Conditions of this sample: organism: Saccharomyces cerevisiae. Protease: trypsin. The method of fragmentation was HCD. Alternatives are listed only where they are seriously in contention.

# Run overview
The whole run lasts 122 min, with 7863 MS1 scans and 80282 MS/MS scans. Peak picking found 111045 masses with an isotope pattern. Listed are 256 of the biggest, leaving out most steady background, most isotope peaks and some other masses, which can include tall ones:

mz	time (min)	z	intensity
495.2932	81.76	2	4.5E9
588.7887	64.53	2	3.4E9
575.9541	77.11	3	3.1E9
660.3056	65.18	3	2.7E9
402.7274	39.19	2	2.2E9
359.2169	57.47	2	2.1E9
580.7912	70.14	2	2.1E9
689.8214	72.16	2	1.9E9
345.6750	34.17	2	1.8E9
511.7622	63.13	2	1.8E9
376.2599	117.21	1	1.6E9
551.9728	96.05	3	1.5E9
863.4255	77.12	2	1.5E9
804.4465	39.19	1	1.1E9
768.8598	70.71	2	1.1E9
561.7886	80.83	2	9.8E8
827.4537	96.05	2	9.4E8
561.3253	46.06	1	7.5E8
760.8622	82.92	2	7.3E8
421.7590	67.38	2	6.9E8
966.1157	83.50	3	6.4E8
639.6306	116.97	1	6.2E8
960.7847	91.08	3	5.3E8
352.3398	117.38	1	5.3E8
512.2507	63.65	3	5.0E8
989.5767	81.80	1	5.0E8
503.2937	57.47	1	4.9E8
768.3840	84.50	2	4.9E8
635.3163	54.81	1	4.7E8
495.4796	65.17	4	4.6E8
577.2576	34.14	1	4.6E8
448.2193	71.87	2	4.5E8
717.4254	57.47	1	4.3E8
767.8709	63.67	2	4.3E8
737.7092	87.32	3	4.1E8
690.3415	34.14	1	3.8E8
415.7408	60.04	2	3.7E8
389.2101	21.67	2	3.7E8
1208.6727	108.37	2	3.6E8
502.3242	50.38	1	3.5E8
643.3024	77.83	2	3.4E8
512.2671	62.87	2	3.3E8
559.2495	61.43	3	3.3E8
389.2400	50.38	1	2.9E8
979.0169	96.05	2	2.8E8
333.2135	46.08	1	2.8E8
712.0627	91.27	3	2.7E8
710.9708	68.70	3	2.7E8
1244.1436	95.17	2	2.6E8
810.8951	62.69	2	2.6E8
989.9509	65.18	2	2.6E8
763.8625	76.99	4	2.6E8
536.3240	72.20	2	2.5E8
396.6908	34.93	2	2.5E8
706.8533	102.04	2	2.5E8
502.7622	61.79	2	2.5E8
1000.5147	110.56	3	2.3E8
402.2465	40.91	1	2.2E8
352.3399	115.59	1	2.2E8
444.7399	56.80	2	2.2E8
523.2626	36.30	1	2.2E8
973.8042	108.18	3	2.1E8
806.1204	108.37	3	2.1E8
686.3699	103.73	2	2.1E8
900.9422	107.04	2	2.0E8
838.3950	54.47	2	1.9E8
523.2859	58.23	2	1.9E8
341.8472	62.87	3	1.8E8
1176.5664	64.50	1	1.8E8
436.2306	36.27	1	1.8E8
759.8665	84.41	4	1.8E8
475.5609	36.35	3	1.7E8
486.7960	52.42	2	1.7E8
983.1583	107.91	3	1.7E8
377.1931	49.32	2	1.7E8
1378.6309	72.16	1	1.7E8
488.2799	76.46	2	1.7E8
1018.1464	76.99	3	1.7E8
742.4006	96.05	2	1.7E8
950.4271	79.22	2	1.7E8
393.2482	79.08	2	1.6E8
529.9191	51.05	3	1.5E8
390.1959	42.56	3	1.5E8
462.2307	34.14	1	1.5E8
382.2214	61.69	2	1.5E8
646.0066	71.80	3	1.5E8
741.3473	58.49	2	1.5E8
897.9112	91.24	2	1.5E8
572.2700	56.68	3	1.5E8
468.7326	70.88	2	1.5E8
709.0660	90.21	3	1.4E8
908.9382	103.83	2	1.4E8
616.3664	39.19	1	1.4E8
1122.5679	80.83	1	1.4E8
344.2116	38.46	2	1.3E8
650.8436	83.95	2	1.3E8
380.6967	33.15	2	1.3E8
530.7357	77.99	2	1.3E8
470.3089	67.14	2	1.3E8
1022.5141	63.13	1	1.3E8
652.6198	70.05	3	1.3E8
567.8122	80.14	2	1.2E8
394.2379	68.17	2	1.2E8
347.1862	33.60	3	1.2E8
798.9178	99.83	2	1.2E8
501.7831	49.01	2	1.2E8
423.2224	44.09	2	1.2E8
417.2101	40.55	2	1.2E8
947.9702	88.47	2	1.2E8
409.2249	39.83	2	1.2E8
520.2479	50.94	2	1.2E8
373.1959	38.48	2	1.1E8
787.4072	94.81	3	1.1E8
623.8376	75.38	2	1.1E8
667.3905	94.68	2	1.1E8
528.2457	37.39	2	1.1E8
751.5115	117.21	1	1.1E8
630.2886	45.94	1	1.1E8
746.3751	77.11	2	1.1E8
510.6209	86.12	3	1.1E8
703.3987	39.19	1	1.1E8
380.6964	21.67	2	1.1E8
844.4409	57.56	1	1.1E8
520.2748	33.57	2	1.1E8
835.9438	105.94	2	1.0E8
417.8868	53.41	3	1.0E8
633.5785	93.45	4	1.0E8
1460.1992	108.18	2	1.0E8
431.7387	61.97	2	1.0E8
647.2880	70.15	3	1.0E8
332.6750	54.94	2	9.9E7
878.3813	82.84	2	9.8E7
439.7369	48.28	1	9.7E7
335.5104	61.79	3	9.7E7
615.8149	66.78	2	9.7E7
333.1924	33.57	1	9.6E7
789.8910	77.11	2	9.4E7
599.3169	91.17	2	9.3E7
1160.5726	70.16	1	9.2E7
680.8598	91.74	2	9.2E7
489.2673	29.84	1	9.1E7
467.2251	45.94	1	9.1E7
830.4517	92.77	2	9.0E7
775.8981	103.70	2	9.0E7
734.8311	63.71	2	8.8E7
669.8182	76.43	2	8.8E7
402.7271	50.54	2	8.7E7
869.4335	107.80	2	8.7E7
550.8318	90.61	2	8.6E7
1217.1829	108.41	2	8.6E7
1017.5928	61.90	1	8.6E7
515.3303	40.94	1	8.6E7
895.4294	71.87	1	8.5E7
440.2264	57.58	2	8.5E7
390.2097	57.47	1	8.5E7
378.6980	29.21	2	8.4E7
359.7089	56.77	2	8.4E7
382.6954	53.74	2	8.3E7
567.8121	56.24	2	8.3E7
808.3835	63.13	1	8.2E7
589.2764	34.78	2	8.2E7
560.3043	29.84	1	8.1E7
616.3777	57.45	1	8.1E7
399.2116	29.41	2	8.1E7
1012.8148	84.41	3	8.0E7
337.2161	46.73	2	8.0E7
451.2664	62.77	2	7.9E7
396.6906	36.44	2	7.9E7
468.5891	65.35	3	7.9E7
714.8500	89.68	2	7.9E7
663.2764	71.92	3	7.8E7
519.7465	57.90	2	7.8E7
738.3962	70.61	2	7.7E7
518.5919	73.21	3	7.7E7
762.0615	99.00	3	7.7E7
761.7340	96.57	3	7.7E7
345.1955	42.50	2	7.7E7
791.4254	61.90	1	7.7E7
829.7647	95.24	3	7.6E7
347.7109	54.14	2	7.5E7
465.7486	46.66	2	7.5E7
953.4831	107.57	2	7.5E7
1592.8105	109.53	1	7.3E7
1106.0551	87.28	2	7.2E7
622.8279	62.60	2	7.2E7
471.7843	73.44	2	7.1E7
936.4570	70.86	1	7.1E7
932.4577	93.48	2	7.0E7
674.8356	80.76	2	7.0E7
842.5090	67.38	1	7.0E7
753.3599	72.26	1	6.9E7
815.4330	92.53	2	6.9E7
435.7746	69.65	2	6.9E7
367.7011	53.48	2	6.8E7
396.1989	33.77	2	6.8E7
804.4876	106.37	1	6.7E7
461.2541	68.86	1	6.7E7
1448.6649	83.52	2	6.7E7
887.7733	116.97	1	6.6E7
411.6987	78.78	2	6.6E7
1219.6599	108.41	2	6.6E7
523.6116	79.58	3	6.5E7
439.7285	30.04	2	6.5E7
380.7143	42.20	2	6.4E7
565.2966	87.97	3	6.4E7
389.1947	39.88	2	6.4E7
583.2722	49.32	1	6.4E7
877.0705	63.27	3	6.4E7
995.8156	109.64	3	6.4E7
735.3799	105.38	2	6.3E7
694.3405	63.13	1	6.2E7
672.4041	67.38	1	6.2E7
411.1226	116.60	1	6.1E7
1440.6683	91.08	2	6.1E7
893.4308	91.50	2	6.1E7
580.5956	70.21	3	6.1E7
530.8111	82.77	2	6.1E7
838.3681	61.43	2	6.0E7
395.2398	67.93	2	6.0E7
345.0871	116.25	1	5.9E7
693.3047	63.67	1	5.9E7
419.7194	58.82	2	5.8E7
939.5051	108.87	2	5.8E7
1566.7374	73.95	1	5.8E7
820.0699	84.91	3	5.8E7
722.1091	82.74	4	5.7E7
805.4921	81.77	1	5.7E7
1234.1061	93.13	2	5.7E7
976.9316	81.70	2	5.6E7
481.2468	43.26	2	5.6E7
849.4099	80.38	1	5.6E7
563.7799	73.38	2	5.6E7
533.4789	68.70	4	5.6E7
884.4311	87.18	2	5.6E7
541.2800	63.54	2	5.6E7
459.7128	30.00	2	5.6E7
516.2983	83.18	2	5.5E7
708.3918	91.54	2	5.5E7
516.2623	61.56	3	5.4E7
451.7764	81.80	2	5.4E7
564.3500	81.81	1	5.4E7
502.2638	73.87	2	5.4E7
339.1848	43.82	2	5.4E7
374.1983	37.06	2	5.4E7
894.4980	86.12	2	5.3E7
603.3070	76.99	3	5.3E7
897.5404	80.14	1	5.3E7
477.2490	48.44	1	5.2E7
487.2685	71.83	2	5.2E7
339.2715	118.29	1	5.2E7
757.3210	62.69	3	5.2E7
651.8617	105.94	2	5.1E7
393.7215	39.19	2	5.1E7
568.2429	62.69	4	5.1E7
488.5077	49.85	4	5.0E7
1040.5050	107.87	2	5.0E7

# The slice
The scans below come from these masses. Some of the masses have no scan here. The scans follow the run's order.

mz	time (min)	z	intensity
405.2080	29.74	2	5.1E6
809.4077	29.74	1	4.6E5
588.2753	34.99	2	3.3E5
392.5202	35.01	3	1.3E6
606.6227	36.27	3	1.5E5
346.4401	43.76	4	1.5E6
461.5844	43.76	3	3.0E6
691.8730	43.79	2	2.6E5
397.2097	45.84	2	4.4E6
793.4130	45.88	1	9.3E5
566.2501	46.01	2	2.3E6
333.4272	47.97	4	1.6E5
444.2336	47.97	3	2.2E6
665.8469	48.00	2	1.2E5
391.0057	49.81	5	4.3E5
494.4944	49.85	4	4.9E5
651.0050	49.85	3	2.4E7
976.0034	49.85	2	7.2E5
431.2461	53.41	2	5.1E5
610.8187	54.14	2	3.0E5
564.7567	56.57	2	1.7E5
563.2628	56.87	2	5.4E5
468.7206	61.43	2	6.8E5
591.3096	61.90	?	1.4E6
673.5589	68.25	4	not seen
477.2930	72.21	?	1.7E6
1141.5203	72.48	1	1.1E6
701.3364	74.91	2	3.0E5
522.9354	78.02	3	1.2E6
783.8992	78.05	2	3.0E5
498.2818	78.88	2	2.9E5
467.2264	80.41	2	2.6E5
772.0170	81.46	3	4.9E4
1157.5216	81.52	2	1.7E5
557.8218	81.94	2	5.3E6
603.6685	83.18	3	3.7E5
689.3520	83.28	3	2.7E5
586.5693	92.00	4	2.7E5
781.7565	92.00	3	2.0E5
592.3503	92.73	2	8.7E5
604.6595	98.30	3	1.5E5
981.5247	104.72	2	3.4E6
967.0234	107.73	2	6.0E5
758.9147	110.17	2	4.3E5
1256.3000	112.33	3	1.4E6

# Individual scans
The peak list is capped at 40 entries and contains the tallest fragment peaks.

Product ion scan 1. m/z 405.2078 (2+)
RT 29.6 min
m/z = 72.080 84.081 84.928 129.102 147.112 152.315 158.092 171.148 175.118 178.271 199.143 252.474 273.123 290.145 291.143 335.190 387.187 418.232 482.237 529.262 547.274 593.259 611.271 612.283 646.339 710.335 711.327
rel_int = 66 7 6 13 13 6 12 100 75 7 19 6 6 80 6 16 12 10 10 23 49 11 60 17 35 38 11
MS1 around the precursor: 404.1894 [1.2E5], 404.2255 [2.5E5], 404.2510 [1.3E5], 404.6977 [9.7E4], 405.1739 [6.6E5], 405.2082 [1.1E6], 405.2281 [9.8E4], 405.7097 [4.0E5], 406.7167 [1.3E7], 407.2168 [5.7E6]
Proposed sequence: VVEM[Oxidation]STK
Estimated probability: 0.99
Labelled peaks:
171.148  a2
72.080  imm(V)
611.271  y5
710.335  y6
646.339  y6-CH4SO
199.143  b2
335.190  y3
147.112  y1
129.102  y1-H2O
593.259  y5-H2O
84.081  imm(K-NH3)

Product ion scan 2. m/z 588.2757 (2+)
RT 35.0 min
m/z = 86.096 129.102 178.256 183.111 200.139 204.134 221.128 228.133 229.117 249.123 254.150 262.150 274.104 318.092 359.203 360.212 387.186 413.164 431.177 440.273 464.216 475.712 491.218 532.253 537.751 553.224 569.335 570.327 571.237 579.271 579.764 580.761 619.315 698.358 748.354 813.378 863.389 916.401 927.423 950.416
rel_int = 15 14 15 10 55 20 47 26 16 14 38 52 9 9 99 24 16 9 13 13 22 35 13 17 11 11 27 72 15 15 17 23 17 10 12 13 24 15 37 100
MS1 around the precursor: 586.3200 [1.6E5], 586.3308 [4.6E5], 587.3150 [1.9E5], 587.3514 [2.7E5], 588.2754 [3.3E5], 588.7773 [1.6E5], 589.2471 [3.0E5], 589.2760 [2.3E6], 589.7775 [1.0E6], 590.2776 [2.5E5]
Proposed sequence: TFNDEEHRK
Estimated probability: 0.99
Labelled peaks:
221.128  a2
927.423  y7
464.216  y7^2+
579.764  precursor-NH3^2+
579.271  precursor-H2O^2+
249.123  b2
129.102  y1-H2O
440.273  y3
813.378  y6
537.751  y8^2+
698.358  y5

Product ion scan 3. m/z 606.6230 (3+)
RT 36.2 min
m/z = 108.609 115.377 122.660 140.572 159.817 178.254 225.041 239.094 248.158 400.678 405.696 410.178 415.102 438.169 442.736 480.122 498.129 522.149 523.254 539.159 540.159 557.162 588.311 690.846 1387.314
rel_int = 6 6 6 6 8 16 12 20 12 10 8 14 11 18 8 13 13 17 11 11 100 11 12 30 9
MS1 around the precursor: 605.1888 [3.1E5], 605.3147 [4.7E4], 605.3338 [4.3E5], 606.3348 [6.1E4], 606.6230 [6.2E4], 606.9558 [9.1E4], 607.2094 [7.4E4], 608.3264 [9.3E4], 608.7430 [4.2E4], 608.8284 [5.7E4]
Proposed sequence: GDAGHPSIATTHNHSTSK
Estimated probability: 0.60
Labelled peaks:
690.846  y13^2+
438.169  b5
410.178  a5
405.696  y7^2+

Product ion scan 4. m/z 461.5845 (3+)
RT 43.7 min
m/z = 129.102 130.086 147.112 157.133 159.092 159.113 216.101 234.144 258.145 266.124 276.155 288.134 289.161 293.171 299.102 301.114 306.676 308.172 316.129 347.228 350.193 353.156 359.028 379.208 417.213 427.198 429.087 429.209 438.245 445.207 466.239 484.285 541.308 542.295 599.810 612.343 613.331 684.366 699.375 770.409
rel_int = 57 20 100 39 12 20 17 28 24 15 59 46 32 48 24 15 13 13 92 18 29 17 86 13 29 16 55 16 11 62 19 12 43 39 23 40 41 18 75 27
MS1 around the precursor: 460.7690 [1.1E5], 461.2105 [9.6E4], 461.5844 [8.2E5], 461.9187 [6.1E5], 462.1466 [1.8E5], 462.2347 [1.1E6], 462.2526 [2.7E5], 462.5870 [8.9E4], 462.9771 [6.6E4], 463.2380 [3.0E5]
Proposed sequence: ALKNDAASAGHISK
Estimated probability: 0.99
Labelled peaks:
147.112  y1
699.375  y7
129.102  y1-H2O
541.308  y5
613.331  b6
612.343  y6
542.295  b5
157.133  a2
350.193  y7^2+
234.144  y2
770.409  y8
599.810  y12^2+
130.086  y1-NH3
347.228  y3
684.366  b7
353.156  int SAGH
429.209  int KNDA
266.124  int AGH
301.114  int NDA
308.172  int GHI
379.208  int AGHI
306.676  y6^2+
484.285  y4

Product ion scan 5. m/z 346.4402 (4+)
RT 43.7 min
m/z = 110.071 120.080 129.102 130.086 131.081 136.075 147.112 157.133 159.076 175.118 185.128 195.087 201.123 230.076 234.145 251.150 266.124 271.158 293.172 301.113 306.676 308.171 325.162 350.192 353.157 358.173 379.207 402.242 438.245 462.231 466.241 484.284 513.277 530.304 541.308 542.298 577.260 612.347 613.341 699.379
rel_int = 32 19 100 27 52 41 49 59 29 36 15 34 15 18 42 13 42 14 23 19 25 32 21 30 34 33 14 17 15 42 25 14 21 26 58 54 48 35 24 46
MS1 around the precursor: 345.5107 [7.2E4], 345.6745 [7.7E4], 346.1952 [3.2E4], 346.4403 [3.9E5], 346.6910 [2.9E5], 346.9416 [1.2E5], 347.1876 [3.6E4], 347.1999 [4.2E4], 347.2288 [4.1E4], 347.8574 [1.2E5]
The same neutral mass as scan 4, in a different charge state and at about the same time. Shared peaks include scan 4's y1, y2, y4, y5, y6, y6^2+, y7 and y7^2+.
Proposed sequence: ALKNDAASAGHISK
Estimated probability: 0.99
Labelled peaks:
129.102  y1-H2O
157.133  a2
541.308  y5
542.298  b5
131.081  int AS-CO
147.112  y1
699.379  y7
266.124  int AGH
234.145  y2
612.347  y6
353.157  int SAGH
195.087  int GH
358.173  int KND
308.171  int GHI
110.071  imm(H)
350.192  y7^2+
159.076  int AS
130.086  y1-NH3
306.676  y6^2+
301.113  int NDA
230.076  int ND
185.128  b2
201.123  int IS
271.158  y5^2+
379.207  int AGHI
484.284  y4
251.150  int HI

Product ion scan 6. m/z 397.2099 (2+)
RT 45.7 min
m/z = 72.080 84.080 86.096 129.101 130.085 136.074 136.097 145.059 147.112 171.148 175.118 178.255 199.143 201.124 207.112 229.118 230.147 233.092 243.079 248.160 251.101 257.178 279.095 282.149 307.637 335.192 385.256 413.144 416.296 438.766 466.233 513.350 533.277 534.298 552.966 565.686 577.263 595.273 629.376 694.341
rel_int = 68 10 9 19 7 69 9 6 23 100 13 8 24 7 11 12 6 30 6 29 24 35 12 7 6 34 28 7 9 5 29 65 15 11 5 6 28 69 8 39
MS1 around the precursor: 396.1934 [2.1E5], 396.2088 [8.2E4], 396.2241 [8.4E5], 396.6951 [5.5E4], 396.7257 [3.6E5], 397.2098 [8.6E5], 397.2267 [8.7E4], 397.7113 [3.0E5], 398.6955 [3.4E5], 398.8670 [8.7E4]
Against scan 1, this peptide measures about 16.00 Da lighter. Recurring here: that scan's b2, y1 and y3. Shifted by that mass: scan 1's y5 to 595.273, y6 to 694.341.
Proposed sequence: VVEMSTK
Estimated probability: 0.99
Labelled peaks:
171.148  a2
595.273  y5
72.080  imm(V)
694.341  y6
335.192  y3
248.160  y2
466.233  y4
577.263  y5-H2O
199.143  b2
147.112  y1
129.101  y1-H2O
229.118  int VE
84.080  imm(K-NH3)
201.124  int VE-CO
130.085  y1-NH3
230.147  y2-H2O

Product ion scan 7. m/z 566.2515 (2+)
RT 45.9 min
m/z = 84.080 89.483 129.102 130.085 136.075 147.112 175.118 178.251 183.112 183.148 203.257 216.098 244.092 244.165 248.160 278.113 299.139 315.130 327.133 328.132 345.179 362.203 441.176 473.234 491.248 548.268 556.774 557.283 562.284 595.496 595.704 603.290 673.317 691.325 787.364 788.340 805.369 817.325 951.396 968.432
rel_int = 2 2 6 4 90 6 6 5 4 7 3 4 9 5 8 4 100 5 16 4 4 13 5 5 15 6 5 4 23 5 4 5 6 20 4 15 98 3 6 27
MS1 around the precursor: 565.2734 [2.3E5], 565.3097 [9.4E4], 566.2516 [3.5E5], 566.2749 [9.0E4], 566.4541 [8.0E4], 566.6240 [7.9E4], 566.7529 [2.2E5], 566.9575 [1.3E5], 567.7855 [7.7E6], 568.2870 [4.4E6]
Proposed sequence: YYNEAENTK
Estimated probability: 0.99
Labelled peaks:
299.139  a2
805.369  y7
136.075  imm(Y)
968.432  y8
562.284  y5
691.325  y6
327.133  b2
788.340  y7-NH3
491.248  y4
362.203  y3
244.092  int NE
248.160  y2
147.112  y1
129.102  y1-H2O
951.396  y8-NH3
673.317  y6-H2O
441.176  b3
473.234  y4-H2O
315.130  int NEA
345.179  y3-NH3
278.113  int YN
216.098  int NT
130.085  y1-NH3
787.364  y7-H2O
84.080  imm(K-NH3)

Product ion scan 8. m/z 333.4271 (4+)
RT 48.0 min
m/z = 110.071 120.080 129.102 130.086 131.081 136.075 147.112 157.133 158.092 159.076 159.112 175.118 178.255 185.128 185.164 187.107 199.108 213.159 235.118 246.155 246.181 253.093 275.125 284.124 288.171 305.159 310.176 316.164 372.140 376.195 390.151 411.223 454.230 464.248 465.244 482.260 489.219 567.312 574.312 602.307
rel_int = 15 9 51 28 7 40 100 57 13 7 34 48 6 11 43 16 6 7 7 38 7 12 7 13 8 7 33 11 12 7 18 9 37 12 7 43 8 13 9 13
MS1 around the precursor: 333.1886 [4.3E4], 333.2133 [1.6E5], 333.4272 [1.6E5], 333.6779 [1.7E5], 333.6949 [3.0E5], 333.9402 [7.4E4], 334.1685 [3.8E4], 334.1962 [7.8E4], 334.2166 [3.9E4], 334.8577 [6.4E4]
Proposed sequence: LVDHHPEGLSAR
Estimated probability: 0.90
Labelled peaks:
175.118  y1
185.164  a2
246.155  y2
310.176  b3-H2O
390.151  int DHH
110.071  imm(H)
602.307  b5
158.092  y1-NH3
284.124  int PEG
316.164  y3-NH3
574.312  a5
489.219  int VDHH
465.244  b4
213.159  b2

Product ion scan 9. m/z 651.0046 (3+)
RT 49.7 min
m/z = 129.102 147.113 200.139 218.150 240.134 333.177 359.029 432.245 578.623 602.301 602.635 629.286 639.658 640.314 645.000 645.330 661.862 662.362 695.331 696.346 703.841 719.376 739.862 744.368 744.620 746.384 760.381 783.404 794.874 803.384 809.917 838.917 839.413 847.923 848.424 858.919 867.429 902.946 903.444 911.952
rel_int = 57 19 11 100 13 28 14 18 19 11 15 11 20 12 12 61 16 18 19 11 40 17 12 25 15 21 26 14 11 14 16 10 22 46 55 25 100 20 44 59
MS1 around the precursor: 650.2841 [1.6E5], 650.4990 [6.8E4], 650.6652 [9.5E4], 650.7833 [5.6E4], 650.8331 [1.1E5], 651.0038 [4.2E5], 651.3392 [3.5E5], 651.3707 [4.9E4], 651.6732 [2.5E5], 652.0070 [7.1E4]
Proposed sequence: KQEQDQIRNEHIVDAK
Estimated probability: 0.99
Labelled peaks:
867.429  b14^2+
218.150  y2
645.330  precursor-NH3^3+
911.952  y15^2+
129.102  y1-H2O
848.424  y14^2+ iso1
847.923  y14^2+
903.444  y15-NH3^2+
703.841  b11^2+
333.177  y3
760.381  b12^2+
858.919  b14-NH3^2+
839.413  y14-NH3^2+
902.946  b15^2+
695.331  b11-NH3^2+
147.113  y1
662.362  y11^2+ iso1
432.245  y4
719.376  y12^2+
661.862  y11^2+
809.917  b13^2+
783.404  y13^2+
240.134  b2-NH3
645.000  precursor-H2O^3+
629.286  b5
200.139  y2-H2O
838.917  y14-H2O^2+

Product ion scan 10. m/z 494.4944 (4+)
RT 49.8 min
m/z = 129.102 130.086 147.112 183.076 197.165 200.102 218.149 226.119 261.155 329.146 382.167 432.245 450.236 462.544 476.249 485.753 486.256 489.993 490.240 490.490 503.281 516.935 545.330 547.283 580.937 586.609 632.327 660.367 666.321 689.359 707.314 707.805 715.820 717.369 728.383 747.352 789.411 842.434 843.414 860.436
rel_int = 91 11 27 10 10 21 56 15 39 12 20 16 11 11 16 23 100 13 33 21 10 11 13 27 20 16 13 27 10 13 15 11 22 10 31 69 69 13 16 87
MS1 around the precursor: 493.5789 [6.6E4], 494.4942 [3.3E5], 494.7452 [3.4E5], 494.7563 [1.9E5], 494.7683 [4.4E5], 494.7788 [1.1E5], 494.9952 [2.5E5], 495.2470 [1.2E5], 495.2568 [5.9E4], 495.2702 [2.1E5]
Proposed sequence: KQEQDQIRNEHIVDAK plus an aluminium ion in place of three protons (+23.958 Da), site not determined
Estimated probability: 0.40
Labelled peaks:
129.102  y1-H2O
218.149  y2
490.240  precursor-NH3^4+
147.112  y1
715.820  b11^2+
490.490  precursor-NH3^4+ iso1
382.167  a3
586.609  b14^3+
432.245  y4
707.314  b11-NH3^2+
489.993  precursor-H2O^4+
545.330  y5
130.086  y1-NH3

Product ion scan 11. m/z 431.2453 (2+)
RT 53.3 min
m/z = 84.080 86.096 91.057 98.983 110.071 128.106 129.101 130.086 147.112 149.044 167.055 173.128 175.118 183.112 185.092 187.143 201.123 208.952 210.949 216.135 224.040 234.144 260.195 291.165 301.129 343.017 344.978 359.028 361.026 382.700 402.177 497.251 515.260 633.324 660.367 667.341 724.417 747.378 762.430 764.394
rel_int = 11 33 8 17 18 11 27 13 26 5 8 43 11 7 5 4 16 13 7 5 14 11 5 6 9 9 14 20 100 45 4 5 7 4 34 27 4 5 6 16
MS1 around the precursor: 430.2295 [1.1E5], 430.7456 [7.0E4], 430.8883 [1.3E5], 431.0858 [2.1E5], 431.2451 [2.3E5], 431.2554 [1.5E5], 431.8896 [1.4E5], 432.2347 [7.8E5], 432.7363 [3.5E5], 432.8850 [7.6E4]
Proposed sequence: HYTIISK
Estimated probability: 0.99
Labelled peaks:
86.096  imm(L/I)
129.101  y1-H2O
147.112  y1
110.071  imm(H)
130.086  y1-NH3
84.080  imm(K-NH3)
234.144  y2
301.129  b2
515.260  b4
216.135  y2-H2O
497.251  b4-H2O
402.177  b3
724.417  y6

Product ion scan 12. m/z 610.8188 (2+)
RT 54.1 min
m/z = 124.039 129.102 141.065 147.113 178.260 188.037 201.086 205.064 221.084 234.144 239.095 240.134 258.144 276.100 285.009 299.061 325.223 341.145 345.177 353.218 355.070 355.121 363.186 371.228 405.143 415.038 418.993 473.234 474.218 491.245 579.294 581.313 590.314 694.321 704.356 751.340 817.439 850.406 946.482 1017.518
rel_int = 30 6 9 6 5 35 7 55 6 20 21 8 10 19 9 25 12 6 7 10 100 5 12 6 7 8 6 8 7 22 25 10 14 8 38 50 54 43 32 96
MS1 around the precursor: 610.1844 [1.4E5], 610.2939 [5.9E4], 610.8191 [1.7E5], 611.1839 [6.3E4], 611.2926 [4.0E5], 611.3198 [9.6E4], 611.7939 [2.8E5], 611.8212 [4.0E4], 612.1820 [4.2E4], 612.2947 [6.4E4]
Proposed sequence: VGTIVGGQTSC[+71.0371]K
Estimated probability: 0.90
Labelled peaks:
751.340  y7
850.406  y8
258.144  b3
353.218  b4-H2O
694.321  y6
240.134  b3-H2O
147.113  y1
371.228  b4
129.102  a2

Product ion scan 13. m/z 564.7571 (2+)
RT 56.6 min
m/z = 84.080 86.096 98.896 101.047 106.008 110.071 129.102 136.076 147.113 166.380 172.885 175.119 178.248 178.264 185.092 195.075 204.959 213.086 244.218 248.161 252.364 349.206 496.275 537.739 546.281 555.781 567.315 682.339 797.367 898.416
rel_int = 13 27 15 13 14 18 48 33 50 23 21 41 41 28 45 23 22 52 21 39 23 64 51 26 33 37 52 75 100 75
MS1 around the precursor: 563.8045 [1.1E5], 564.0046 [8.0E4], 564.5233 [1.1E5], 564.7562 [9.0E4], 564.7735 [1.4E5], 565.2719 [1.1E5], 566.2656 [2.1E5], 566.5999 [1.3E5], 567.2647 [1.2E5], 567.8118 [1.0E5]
Proposed sequence: ETTDDAFTTK
Estimated probability: 0.99
Labelled peaks:
797.367  y7
898.416  y8
682.339  y6
349.206  y3
567.315  y5
213.086  b2-H2O
496.275  y4
147.113  y1
129.102  y1-H2O
248.161  y2
84.080  imm(K-NH3)

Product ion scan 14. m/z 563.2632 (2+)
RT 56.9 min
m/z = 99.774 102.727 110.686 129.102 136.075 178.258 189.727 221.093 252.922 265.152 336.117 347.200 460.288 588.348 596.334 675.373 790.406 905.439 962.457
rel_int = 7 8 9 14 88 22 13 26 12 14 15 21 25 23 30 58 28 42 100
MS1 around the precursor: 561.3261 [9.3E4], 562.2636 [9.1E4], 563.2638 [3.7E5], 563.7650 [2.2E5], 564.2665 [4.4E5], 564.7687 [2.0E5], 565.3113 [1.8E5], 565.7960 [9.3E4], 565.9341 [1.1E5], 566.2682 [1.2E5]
Proposed sequence: YGN[Deamidated]DSQLATR
Estimated probability: 0.99
Labelled peaks:
962.457  y9
136.075  imm(Y)
675.373  y6
905.439  y8
790.406  y7
221.093  b2
460.288  y4
588.348  y5
347.200  y3
336.117  b3

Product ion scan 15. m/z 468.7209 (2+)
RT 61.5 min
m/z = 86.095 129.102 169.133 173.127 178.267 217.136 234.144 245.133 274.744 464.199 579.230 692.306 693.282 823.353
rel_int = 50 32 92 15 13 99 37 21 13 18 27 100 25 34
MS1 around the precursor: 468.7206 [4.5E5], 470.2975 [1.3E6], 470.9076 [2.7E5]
Proposed sequence: LMIDDDSK
Estimated probability: 0.99
Labelled peaks:
692.306  y6
217.136  a2
86.095  imm(L/I)
234.144  y2
823.353  y7
129.102  y1-H2O
579.230  y5
245.133  b2
464.199  y4

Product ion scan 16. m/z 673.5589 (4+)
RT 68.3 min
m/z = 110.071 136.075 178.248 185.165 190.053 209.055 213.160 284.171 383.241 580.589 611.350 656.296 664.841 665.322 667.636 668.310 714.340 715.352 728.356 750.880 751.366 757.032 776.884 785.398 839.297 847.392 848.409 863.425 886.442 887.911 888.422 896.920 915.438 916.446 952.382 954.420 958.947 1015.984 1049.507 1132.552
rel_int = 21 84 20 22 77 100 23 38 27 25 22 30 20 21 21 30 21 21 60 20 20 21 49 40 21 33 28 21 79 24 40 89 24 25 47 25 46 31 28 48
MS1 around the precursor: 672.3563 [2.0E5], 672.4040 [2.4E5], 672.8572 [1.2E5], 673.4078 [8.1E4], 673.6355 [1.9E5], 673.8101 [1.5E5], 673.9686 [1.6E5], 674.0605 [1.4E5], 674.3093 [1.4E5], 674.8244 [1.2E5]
Proposed sequence: [+42.0106]-M[+15.9949]ESQQLSNYPHISHGSAC[+71.0371]ASVTSK
Estimated probability: 0.60
Labelled peaks:
136.075  imm(Y)
190.053  b1
728.356  y14^2+
776.884  y15^2+
958.947  y18^2+
954.420  b17-H2O^2+
915.438  y17^2+
110.071  imm(H)

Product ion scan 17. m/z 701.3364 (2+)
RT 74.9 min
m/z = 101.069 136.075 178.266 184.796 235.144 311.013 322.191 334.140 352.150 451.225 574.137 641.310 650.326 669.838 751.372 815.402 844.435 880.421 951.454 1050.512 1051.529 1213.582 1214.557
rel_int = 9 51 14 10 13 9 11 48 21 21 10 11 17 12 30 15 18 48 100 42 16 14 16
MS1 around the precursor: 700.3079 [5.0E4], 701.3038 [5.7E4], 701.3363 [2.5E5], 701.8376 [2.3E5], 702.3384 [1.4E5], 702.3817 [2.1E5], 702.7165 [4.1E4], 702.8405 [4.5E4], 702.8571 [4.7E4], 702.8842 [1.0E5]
Proposed sequence: STYVAETAQEFR
Estimated probability: 0.99
Labelled peaks:
951.454  b9
136.075  imm(Y)
334.140  b3-H2O
880.421  y7
1050.512  y9
751.372  y6
352.150  b3
451.225  b4
650.326  y5
1213.582  y10
322.191  y2

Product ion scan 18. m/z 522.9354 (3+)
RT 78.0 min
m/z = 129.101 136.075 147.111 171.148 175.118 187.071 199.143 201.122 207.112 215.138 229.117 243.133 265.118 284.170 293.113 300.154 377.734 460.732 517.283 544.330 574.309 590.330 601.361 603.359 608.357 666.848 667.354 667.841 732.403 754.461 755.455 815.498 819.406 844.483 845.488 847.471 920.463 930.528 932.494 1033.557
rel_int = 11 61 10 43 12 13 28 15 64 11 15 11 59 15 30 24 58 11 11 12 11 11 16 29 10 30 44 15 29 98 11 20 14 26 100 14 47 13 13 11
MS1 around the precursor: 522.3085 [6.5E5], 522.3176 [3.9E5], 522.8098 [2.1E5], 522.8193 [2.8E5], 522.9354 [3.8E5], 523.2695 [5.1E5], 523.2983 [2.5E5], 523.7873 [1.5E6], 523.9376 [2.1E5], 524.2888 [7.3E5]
Proposed sequence: AYGELITNDKWTR
Estimated probability: 0.99
Labelled peaks:
207.112  a2
136.075  imm(Y)
920.463  y7
667.354  y11^2+ iso1
666.848  y11^2+
300.154  int GEL
819.406  y6
175.118  y1
460.732  y7^2+
1033.557  y8
517.283  y8^2+
590.330  y4

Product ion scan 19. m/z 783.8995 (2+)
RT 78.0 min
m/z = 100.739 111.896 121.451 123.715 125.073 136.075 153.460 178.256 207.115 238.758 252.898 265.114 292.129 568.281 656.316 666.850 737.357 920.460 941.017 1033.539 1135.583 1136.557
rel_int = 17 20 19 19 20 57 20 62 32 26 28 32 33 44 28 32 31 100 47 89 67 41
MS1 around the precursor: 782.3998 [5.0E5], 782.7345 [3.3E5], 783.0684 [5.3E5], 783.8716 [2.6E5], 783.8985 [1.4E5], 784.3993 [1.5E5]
Same neutral mass as scan 18, in a different charge state and at about the same time. The peaks in common include that scan's y7, y8 and y11^2+.
Proposed sequence: AYGELITNDKWTR
Estimated probability: 0.90
Labelled peaks:
920.460  y7
1033.539  y8
136.075  imm(Y)
292.129  b3
666.850  y11^2+
207.115  a2

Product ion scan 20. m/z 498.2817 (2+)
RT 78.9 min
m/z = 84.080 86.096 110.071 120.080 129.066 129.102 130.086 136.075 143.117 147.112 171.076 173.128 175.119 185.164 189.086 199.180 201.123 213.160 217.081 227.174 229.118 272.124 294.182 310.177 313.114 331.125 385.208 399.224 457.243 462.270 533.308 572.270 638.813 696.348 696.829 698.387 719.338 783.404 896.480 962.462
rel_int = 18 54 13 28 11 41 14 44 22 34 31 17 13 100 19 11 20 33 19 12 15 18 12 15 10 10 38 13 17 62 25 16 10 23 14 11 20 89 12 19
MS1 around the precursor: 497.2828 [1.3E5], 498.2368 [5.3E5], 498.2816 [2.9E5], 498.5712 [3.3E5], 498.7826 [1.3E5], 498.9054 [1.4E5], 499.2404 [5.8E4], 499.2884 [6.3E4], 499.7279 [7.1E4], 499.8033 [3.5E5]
Proposed sequence: VLSYAPAFK
Estimated probability: 0.99
Labelled peaks:
185.164  a2
783.404  y7
462.270  y4
86.096  imm(L/I)
136.075  imm(Y)
129.102  y1-H2O
147.112  y1
213.160  b2
120.080  imm(F)
533.308  y5
201.123  int LS
84.080  imm(K-NH3)
173.128  int LS-CO
130.086  y1-NH3
896.480  y8
294.182  y2

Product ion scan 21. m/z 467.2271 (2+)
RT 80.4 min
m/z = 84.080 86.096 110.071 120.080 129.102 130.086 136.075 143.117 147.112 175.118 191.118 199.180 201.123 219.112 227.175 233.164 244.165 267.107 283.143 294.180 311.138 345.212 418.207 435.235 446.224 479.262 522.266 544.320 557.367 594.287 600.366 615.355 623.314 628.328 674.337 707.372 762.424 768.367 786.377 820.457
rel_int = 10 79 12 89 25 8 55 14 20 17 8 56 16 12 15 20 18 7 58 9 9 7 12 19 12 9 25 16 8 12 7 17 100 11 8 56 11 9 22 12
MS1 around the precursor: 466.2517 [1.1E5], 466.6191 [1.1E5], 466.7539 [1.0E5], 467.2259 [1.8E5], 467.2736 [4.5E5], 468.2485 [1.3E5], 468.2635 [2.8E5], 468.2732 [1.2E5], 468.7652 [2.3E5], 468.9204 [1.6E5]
Proposed sequence: FYTSPYR
Estimated probability: 0.99
Labelled peaks:
623.314  y5
120.080  imm(F)
283.143  a2
136.075  imm(Y)
522.266  y4
786.377  y6
435.235  y3
175.118  y1
418.207  y3-NH3
311.138  b2
768.367  y6-H2O

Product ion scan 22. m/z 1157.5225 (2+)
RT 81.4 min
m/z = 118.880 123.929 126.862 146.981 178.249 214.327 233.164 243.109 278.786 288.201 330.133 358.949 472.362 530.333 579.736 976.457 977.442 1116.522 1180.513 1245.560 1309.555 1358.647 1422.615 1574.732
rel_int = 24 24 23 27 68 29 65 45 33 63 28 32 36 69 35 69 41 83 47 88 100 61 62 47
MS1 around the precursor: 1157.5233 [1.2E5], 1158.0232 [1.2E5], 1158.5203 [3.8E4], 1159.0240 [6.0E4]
Proposed sequence: FIQNC[+71.0371]SQIEGM[+15.9949]SEDDIELR
Estimated probability: 0.90
Labelled peaks:
1309.555  y11
1245.560  y11-CH4SO
1116.522  b9-H2O
530.333  y4
976.457  y8
233.164  a2
288.201  y2
1358.647  y12-CH4SO
1180.513  y10
243.109  int QN

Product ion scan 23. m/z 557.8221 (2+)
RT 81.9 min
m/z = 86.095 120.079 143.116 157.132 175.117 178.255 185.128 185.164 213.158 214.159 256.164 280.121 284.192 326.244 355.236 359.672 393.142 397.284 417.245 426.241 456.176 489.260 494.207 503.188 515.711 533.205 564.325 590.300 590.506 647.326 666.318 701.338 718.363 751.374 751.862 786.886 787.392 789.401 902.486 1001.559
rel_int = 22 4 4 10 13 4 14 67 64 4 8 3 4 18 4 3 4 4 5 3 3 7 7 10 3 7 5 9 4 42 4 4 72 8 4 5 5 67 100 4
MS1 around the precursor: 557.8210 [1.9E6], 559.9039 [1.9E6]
Proposed sequence: LVLAAGTWQR
Estimated probability: 0.99
Labelled peaks:
902.486  y8
718.363  y6
789.401  y7
185.164  a2
213.158  b2
647.326  y5
86.095  imm(L/I)
326.244  b3
185.128  int LA
175.117  y1
157.132  int LA-CO
590.300  y4
256.164  int LAA
489.260  y3
355.236  int VLAA
701.338  y6-NH3
1001.559  y9
397.284  b4

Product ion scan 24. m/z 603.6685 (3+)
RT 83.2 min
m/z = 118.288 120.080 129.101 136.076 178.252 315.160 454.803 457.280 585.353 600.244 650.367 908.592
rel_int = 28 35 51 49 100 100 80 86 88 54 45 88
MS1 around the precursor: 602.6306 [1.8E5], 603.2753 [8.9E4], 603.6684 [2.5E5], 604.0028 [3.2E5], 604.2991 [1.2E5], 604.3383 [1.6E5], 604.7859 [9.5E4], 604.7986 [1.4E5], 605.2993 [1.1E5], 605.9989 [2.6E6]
Proposed sequence: DFHAELSTPLLKPVNK
Estimated probability: 0.60
Labelled peaks:
908.592  y8
457.280  y4
454.803  y8^2+
600.244  b5
129.101  y1-H2O
120.080  imm(F)

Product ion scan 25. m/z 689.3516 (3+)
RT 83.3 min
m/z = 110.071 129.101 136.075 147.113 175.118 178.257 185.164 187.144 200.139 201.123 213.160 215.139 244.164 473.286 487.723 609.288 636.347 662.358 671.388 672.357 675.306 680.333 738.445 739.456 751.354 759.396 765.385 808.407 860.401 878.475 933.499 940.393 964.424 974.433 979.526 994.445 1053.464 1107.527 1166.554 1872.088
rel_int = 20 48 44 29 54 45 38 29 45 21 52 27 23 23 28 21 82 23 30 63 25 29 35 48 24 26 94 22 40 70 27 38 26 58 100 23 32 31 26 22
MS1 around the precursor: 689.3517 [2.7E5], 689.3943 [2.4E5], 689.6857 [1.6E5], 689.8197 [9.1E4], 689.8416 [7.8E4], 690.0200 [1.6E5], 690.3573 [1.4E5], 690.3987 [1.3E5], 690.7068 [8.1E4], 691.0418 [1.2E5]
Proposed sequence: VSDKDESVNITLEYNIAR
Estimated probability: 0.90
Labelled peaks:
979.526  y8
765.385  y6
636.347  y5
878.475  y7
974.433  b9
175.118  y1
136.075  imm(Y)
860.401  b8
487.723  b9^2+
473.286  y4

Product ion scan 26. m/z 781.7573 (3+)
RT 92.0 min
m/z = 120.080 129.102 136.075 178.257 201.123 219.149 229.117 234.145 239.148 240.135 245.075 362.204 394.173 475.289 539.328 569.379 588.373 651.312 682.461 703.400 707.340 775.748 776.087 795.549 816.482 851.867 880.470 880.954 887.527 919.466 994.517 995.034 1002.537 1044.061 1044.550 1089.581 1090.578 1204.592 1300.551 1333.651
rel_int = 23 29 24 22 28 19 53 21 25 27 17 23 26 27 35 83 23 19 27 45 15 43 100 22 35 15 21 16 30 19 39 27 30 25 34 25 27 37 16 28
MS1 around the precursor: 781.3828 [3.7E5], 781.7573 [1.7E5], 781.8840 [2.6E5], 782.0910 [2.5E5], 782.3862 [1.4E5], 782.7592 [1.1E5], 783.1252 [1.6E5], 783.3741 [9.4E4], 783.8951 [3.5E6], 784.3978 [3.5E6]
Proposed sequence: QKVDLNEGYEEDKLLPLALR
Estimated probability: 0.90
Labelled peaks:
776.087  precursor-NH3^3+
569.379  y5
775.748  precursor-H2O^3+
994.517  y17^2+
240.135  b2-NH3
682.461  y6
239.148  b2-H2O
1044.061  y18^2+
136.075  imm(Y)
120.080  b2-H2O^2+
795.549  y7
880.470  y15^2+

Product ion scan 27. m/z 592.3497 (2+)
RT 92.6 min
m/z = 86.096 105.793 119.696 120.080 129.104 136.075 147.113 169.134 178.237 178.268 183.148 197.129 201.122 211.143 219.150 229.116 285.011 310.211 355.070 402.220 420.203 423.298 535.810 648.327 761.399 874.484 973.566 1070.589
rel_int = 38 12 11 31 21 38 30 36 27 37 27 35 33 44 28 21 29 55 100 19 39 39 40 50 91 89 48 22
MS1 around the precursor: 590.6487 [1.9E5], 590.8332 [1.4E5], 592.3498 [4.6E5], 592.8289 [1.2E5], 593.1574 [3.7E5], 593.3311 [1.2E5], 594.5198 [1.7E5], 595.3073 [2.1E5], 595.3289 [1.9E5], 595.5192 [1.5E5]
Proposed sequence: LPVLILDN[Deamidated]GTK
Estimated probability: 0.90
Labelled peaks:
761.399  y7
874.484  y8
310.211  b3
648.327  y6
973.566  y9
211.143  b2
535.810  y10^2+
420.203  y4
423.298  b4
86.096  imm(L/I)
169.134  int PV-CO
197.129  int PV
201.122  int LD-CO
147.113  y1
183.148  a2
1070.589  y10
229.116  int LD

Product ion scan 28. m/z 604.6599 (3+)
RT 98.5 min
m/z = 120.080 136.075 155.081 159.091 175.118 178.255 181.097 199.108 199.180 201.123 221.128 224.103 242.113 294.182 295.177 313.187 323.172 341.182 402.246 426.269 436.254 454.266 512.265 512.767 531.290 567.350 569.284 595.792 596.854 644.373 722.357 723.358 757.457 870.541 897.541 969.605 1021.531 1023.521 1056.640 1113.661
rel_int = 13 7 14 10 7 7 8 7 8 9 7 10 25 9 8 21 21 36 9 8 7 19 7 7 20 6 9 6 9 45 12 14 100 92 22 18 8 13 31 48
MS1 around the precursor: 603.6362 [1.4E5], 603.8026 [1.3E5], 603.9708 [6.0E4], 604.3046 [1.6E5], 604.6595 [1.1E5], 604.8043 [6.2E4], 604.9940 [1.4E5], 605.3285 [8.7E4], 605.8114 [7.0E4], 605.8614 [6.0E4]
Proposed sequence: FTISLLNPDGHISELR
Estimated probability: 0.60
Labelled peaks:
120.080  imm(F)
1023.521  y9
569.284  y10^2+
512.767  y9^2+ iso1
221.128  a2
512.265  y9^2+
175.118  y1

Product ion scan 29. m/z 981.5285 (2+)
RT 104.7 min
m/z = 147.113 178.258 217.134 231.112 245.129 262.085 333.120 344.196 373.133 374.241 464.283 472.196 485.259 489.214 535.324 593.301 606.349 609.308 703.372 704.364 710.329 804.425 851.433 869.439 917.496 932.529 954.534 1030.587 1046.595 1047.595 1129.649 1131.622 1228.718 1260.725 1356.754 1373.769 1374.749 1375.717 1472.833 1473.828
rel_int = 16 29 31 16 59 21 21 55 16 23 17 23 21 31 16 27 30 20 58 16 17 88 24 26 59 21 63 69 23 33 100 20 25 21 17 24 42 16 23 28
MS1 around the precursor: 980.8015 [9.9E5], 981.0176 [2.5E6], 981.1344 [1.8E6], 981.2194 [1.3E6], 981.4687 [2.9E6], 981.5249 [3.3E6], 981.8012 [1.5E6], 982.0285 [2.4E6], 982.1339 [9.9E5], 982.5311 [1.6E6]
Proposed sequence: FTLEDQVVLITGGSQGLGK
Estimated probability: 0.90
Labelled peaks:
1129.649  y12
804.425  y9
1030.587  y11
917.496  y10
703.372  y8
344.196  b3-H2O
606.349  y13-NH3^2+
1228.718  y13
374.241  y4
147.113  y1
231.112  b2-H2O
373.133  int EDQ

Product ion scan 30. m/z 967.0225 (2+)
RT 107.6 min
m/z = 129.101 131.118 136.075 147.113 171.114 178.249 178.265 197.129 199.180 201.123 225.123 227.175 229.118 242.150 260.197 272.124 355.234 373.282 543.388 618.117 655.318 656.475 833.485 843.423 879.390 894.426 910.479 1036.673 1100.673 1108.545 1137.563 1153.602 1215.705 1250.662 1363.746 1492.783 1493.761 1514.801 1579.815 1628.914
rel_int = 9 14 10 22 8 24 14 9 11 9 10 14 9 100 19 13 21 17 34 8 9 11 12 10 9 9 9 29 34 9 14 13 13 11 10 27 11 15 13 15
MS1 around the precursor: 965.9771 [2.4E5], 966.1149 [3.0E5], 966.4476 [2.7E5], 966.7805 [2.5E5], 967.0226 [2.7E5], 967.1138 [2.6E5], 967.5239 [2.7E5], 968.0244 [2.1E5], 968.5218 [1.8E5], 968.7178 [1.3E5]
Proposed sequence: LQLSEM[Oxidation]DPSM[Oxidation]LIGILIK
Estimated probability: 0.99
Labelled peaks:
242.150  b2
1100.673  y10
543.388  y5
1036.673  y10-CH4SO
147.113  y1
355.234  b3
260.197  y2
373.282  y3
227.175  int LI
1215.705  y11
656.475  y6
199.180  int LI-CO
225.123  b2-NH3
910.479  y16^2+
201.123  int LS
129.101  y1-H2O
171.114  int IG

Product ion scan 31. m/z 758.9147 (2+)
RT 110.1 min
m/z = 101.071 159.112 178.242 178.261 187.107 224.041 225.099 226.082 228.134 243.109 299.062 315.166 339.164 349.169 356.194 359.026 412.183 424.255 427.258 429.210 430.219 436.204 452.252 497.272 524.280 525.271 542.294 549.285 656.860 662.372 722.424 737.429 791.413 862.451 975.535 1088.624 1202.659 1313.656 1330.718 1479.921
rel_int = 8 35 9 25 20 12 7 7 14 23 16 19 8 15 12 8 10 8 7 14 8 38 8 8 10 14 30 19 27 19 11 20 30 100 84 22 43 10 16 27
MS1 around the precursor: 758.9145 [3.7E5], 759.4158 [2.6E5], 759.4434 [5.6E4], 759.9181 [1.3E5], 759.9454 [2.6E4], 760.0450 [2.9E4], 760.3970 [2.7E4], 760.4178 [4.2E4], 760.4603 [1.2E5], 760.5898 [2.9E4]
Proposed sequence: SVQNLIAELLSSDK
Estimated probability: 0.99
Labelled peaks:
862.451  y8
975.535  y9
1202.659  y11
436.204  y4
159.112  a2
791.413  y7
542.294  b5
656.860  y12-H2O^2+
243.109  int QN
1088.624  y10
187.107  b2
662.372  y6
315.166  b3
549.285  y5
1330.718  y12
349.169  y3
525.271  b5-NH3
228.134  int VQ
429.210  b4
356.194  int QNL
412.183  b4-NH3
524.280  b5-H2O
101.071  imm(Q)
427.258  int LIAE

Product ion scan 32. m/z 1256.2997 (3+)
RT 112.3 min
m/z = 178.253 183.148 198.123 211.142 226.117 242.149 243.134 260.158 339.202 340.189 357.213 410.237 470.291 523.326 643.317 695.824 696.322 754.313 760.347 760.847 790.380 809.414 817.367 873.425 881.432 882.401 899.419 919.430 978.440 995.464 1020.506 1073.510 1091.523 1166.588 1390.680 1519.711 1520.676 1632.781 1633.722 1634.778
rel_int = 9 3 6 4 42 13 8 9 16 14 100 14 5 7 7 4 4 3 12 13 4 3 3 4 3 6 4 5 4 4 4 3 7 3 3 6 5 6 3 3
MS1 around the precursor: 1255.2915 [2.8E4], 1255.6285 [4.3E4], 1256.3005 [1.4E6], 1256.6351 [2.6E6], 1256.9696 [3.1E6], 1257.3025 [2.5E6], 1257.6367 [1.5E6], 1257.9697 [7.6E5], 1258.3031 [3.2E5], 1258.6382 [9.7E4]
Proposed sequence: IGC[+71.0371]GLQFETAGNQELLMLQQGLDADGNPLQALPQL
Estimated probability: 0.90
Labelled peaks:
357.213  y3
226.117  int PQ
339.202  y3-H2O
410.237  int PLQA
340.189  y3-NH3
242.149  y2-H2O
260.158  y2
243.134  y2-NH3
643.317  b6
1091.523  b10
523.326  int PLQAL
1519.711  b14
1632.781  b15
198.123  int PQ-CO
919.430  b8
470.291  y4
211.142  int PL
790.380  b7
183.148  int PL-CO
1073.510  b10-H2O

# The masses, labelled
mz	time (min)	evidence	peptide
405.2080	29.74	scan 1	VVEM[Oxidation]STK
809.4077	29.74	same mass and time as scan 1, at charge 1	VVEM[Oxidation]STK
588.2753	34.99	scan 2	TFNDEEHRK
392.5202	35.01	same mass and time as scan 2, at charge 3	TFNDEEHRK
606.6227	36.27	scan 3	GDAGHPSIATTHNHSTSK (uncertain)
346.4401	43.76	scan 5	ALKNDAASAGHISK
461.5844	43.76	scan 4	ALKNDAASAGHISK
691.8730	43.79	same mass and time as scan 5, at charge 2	ALKNDAASAGHISK
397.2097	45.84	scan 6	VVEMSTK
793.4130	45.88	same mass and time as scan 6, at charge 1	VVEMSTK
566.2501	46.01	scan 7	YYNEAENTK
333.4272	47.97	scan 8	LVDHHPEGLSAR
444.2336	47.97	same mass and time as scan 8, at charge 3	LVDHHPEGLSAR
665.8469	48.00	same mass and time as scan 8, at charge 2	LVDHHPEGLSAR
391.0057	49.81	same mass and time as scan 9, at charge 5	KQEQDQIRNEHIVDAK
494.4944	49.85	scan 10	KQEQDQIRNEHIVDAK plus an aluminium ion in place of three protons (+23.958 Da), site not determined (only a guess)
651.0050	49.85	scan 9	KQEQDQIRNEHIVDAK
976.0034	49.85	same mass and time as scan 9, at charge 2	KQEQDQIRNEHIVDAK
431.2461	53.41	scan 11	HYTIISK
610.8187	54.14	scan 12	VGTIVGGQTSC[+71.0371]K
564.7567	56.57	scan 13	ETTDDAFTTK
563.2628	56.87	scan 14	YGN[Deamidated]DSQLATR
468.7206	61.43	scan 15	LMIDDDSK
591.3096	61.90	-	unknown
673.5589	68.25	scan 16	[+42.0106]-M[+15.9949]ESQQLSNYPHISHGSAC[+71.0371]ASVTSK (uncertain)
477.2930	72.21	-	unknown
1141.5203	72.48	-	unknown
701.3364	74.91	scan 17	STYVAETAQEFR
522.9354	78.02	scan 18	AYGELITNDKWTR
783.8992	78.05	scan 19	AYGELITNDKWTR
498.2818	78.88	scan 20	VLSYAPAFK
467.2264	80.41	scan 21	FYTSPYR
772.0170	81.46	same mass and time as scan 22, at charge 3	FIQNC[+71.0371]SQIEGM[+15.9949]SEDDIELR
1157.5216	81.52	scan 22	FIQNC[+71.0371]SQIEGM[+15.9949]SEDDIELR
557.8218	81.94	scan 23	LVLAAGTWQR
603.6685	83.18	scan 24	DFHAELSTPLLKPVNK (uncertain)
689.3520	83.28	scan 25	VSDKDESVNITLEYNIAR
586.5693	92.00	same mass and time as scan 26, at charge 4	QKVDLNEGYEEDKLLPLALR
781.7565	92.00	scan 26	QKVDLNEGYEEDKLLPLALR
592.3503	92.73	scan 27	LPVLILDN[Deamidated]GTK
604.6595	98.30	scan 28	FTISLLNPDGHISELR (uncertain)
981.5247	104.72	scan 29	FTLEDQVVLITGGSQGLGK
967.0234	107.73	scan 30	LQLSEM[Oxidation]DPSM[Oxidation]LIGILIK
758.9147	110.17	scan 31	SVQNLIAELLSSDK
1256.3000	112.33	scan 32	IGC[+71.0371]GLQFETAGNQELLMLQQGLDADGNPLQALPQL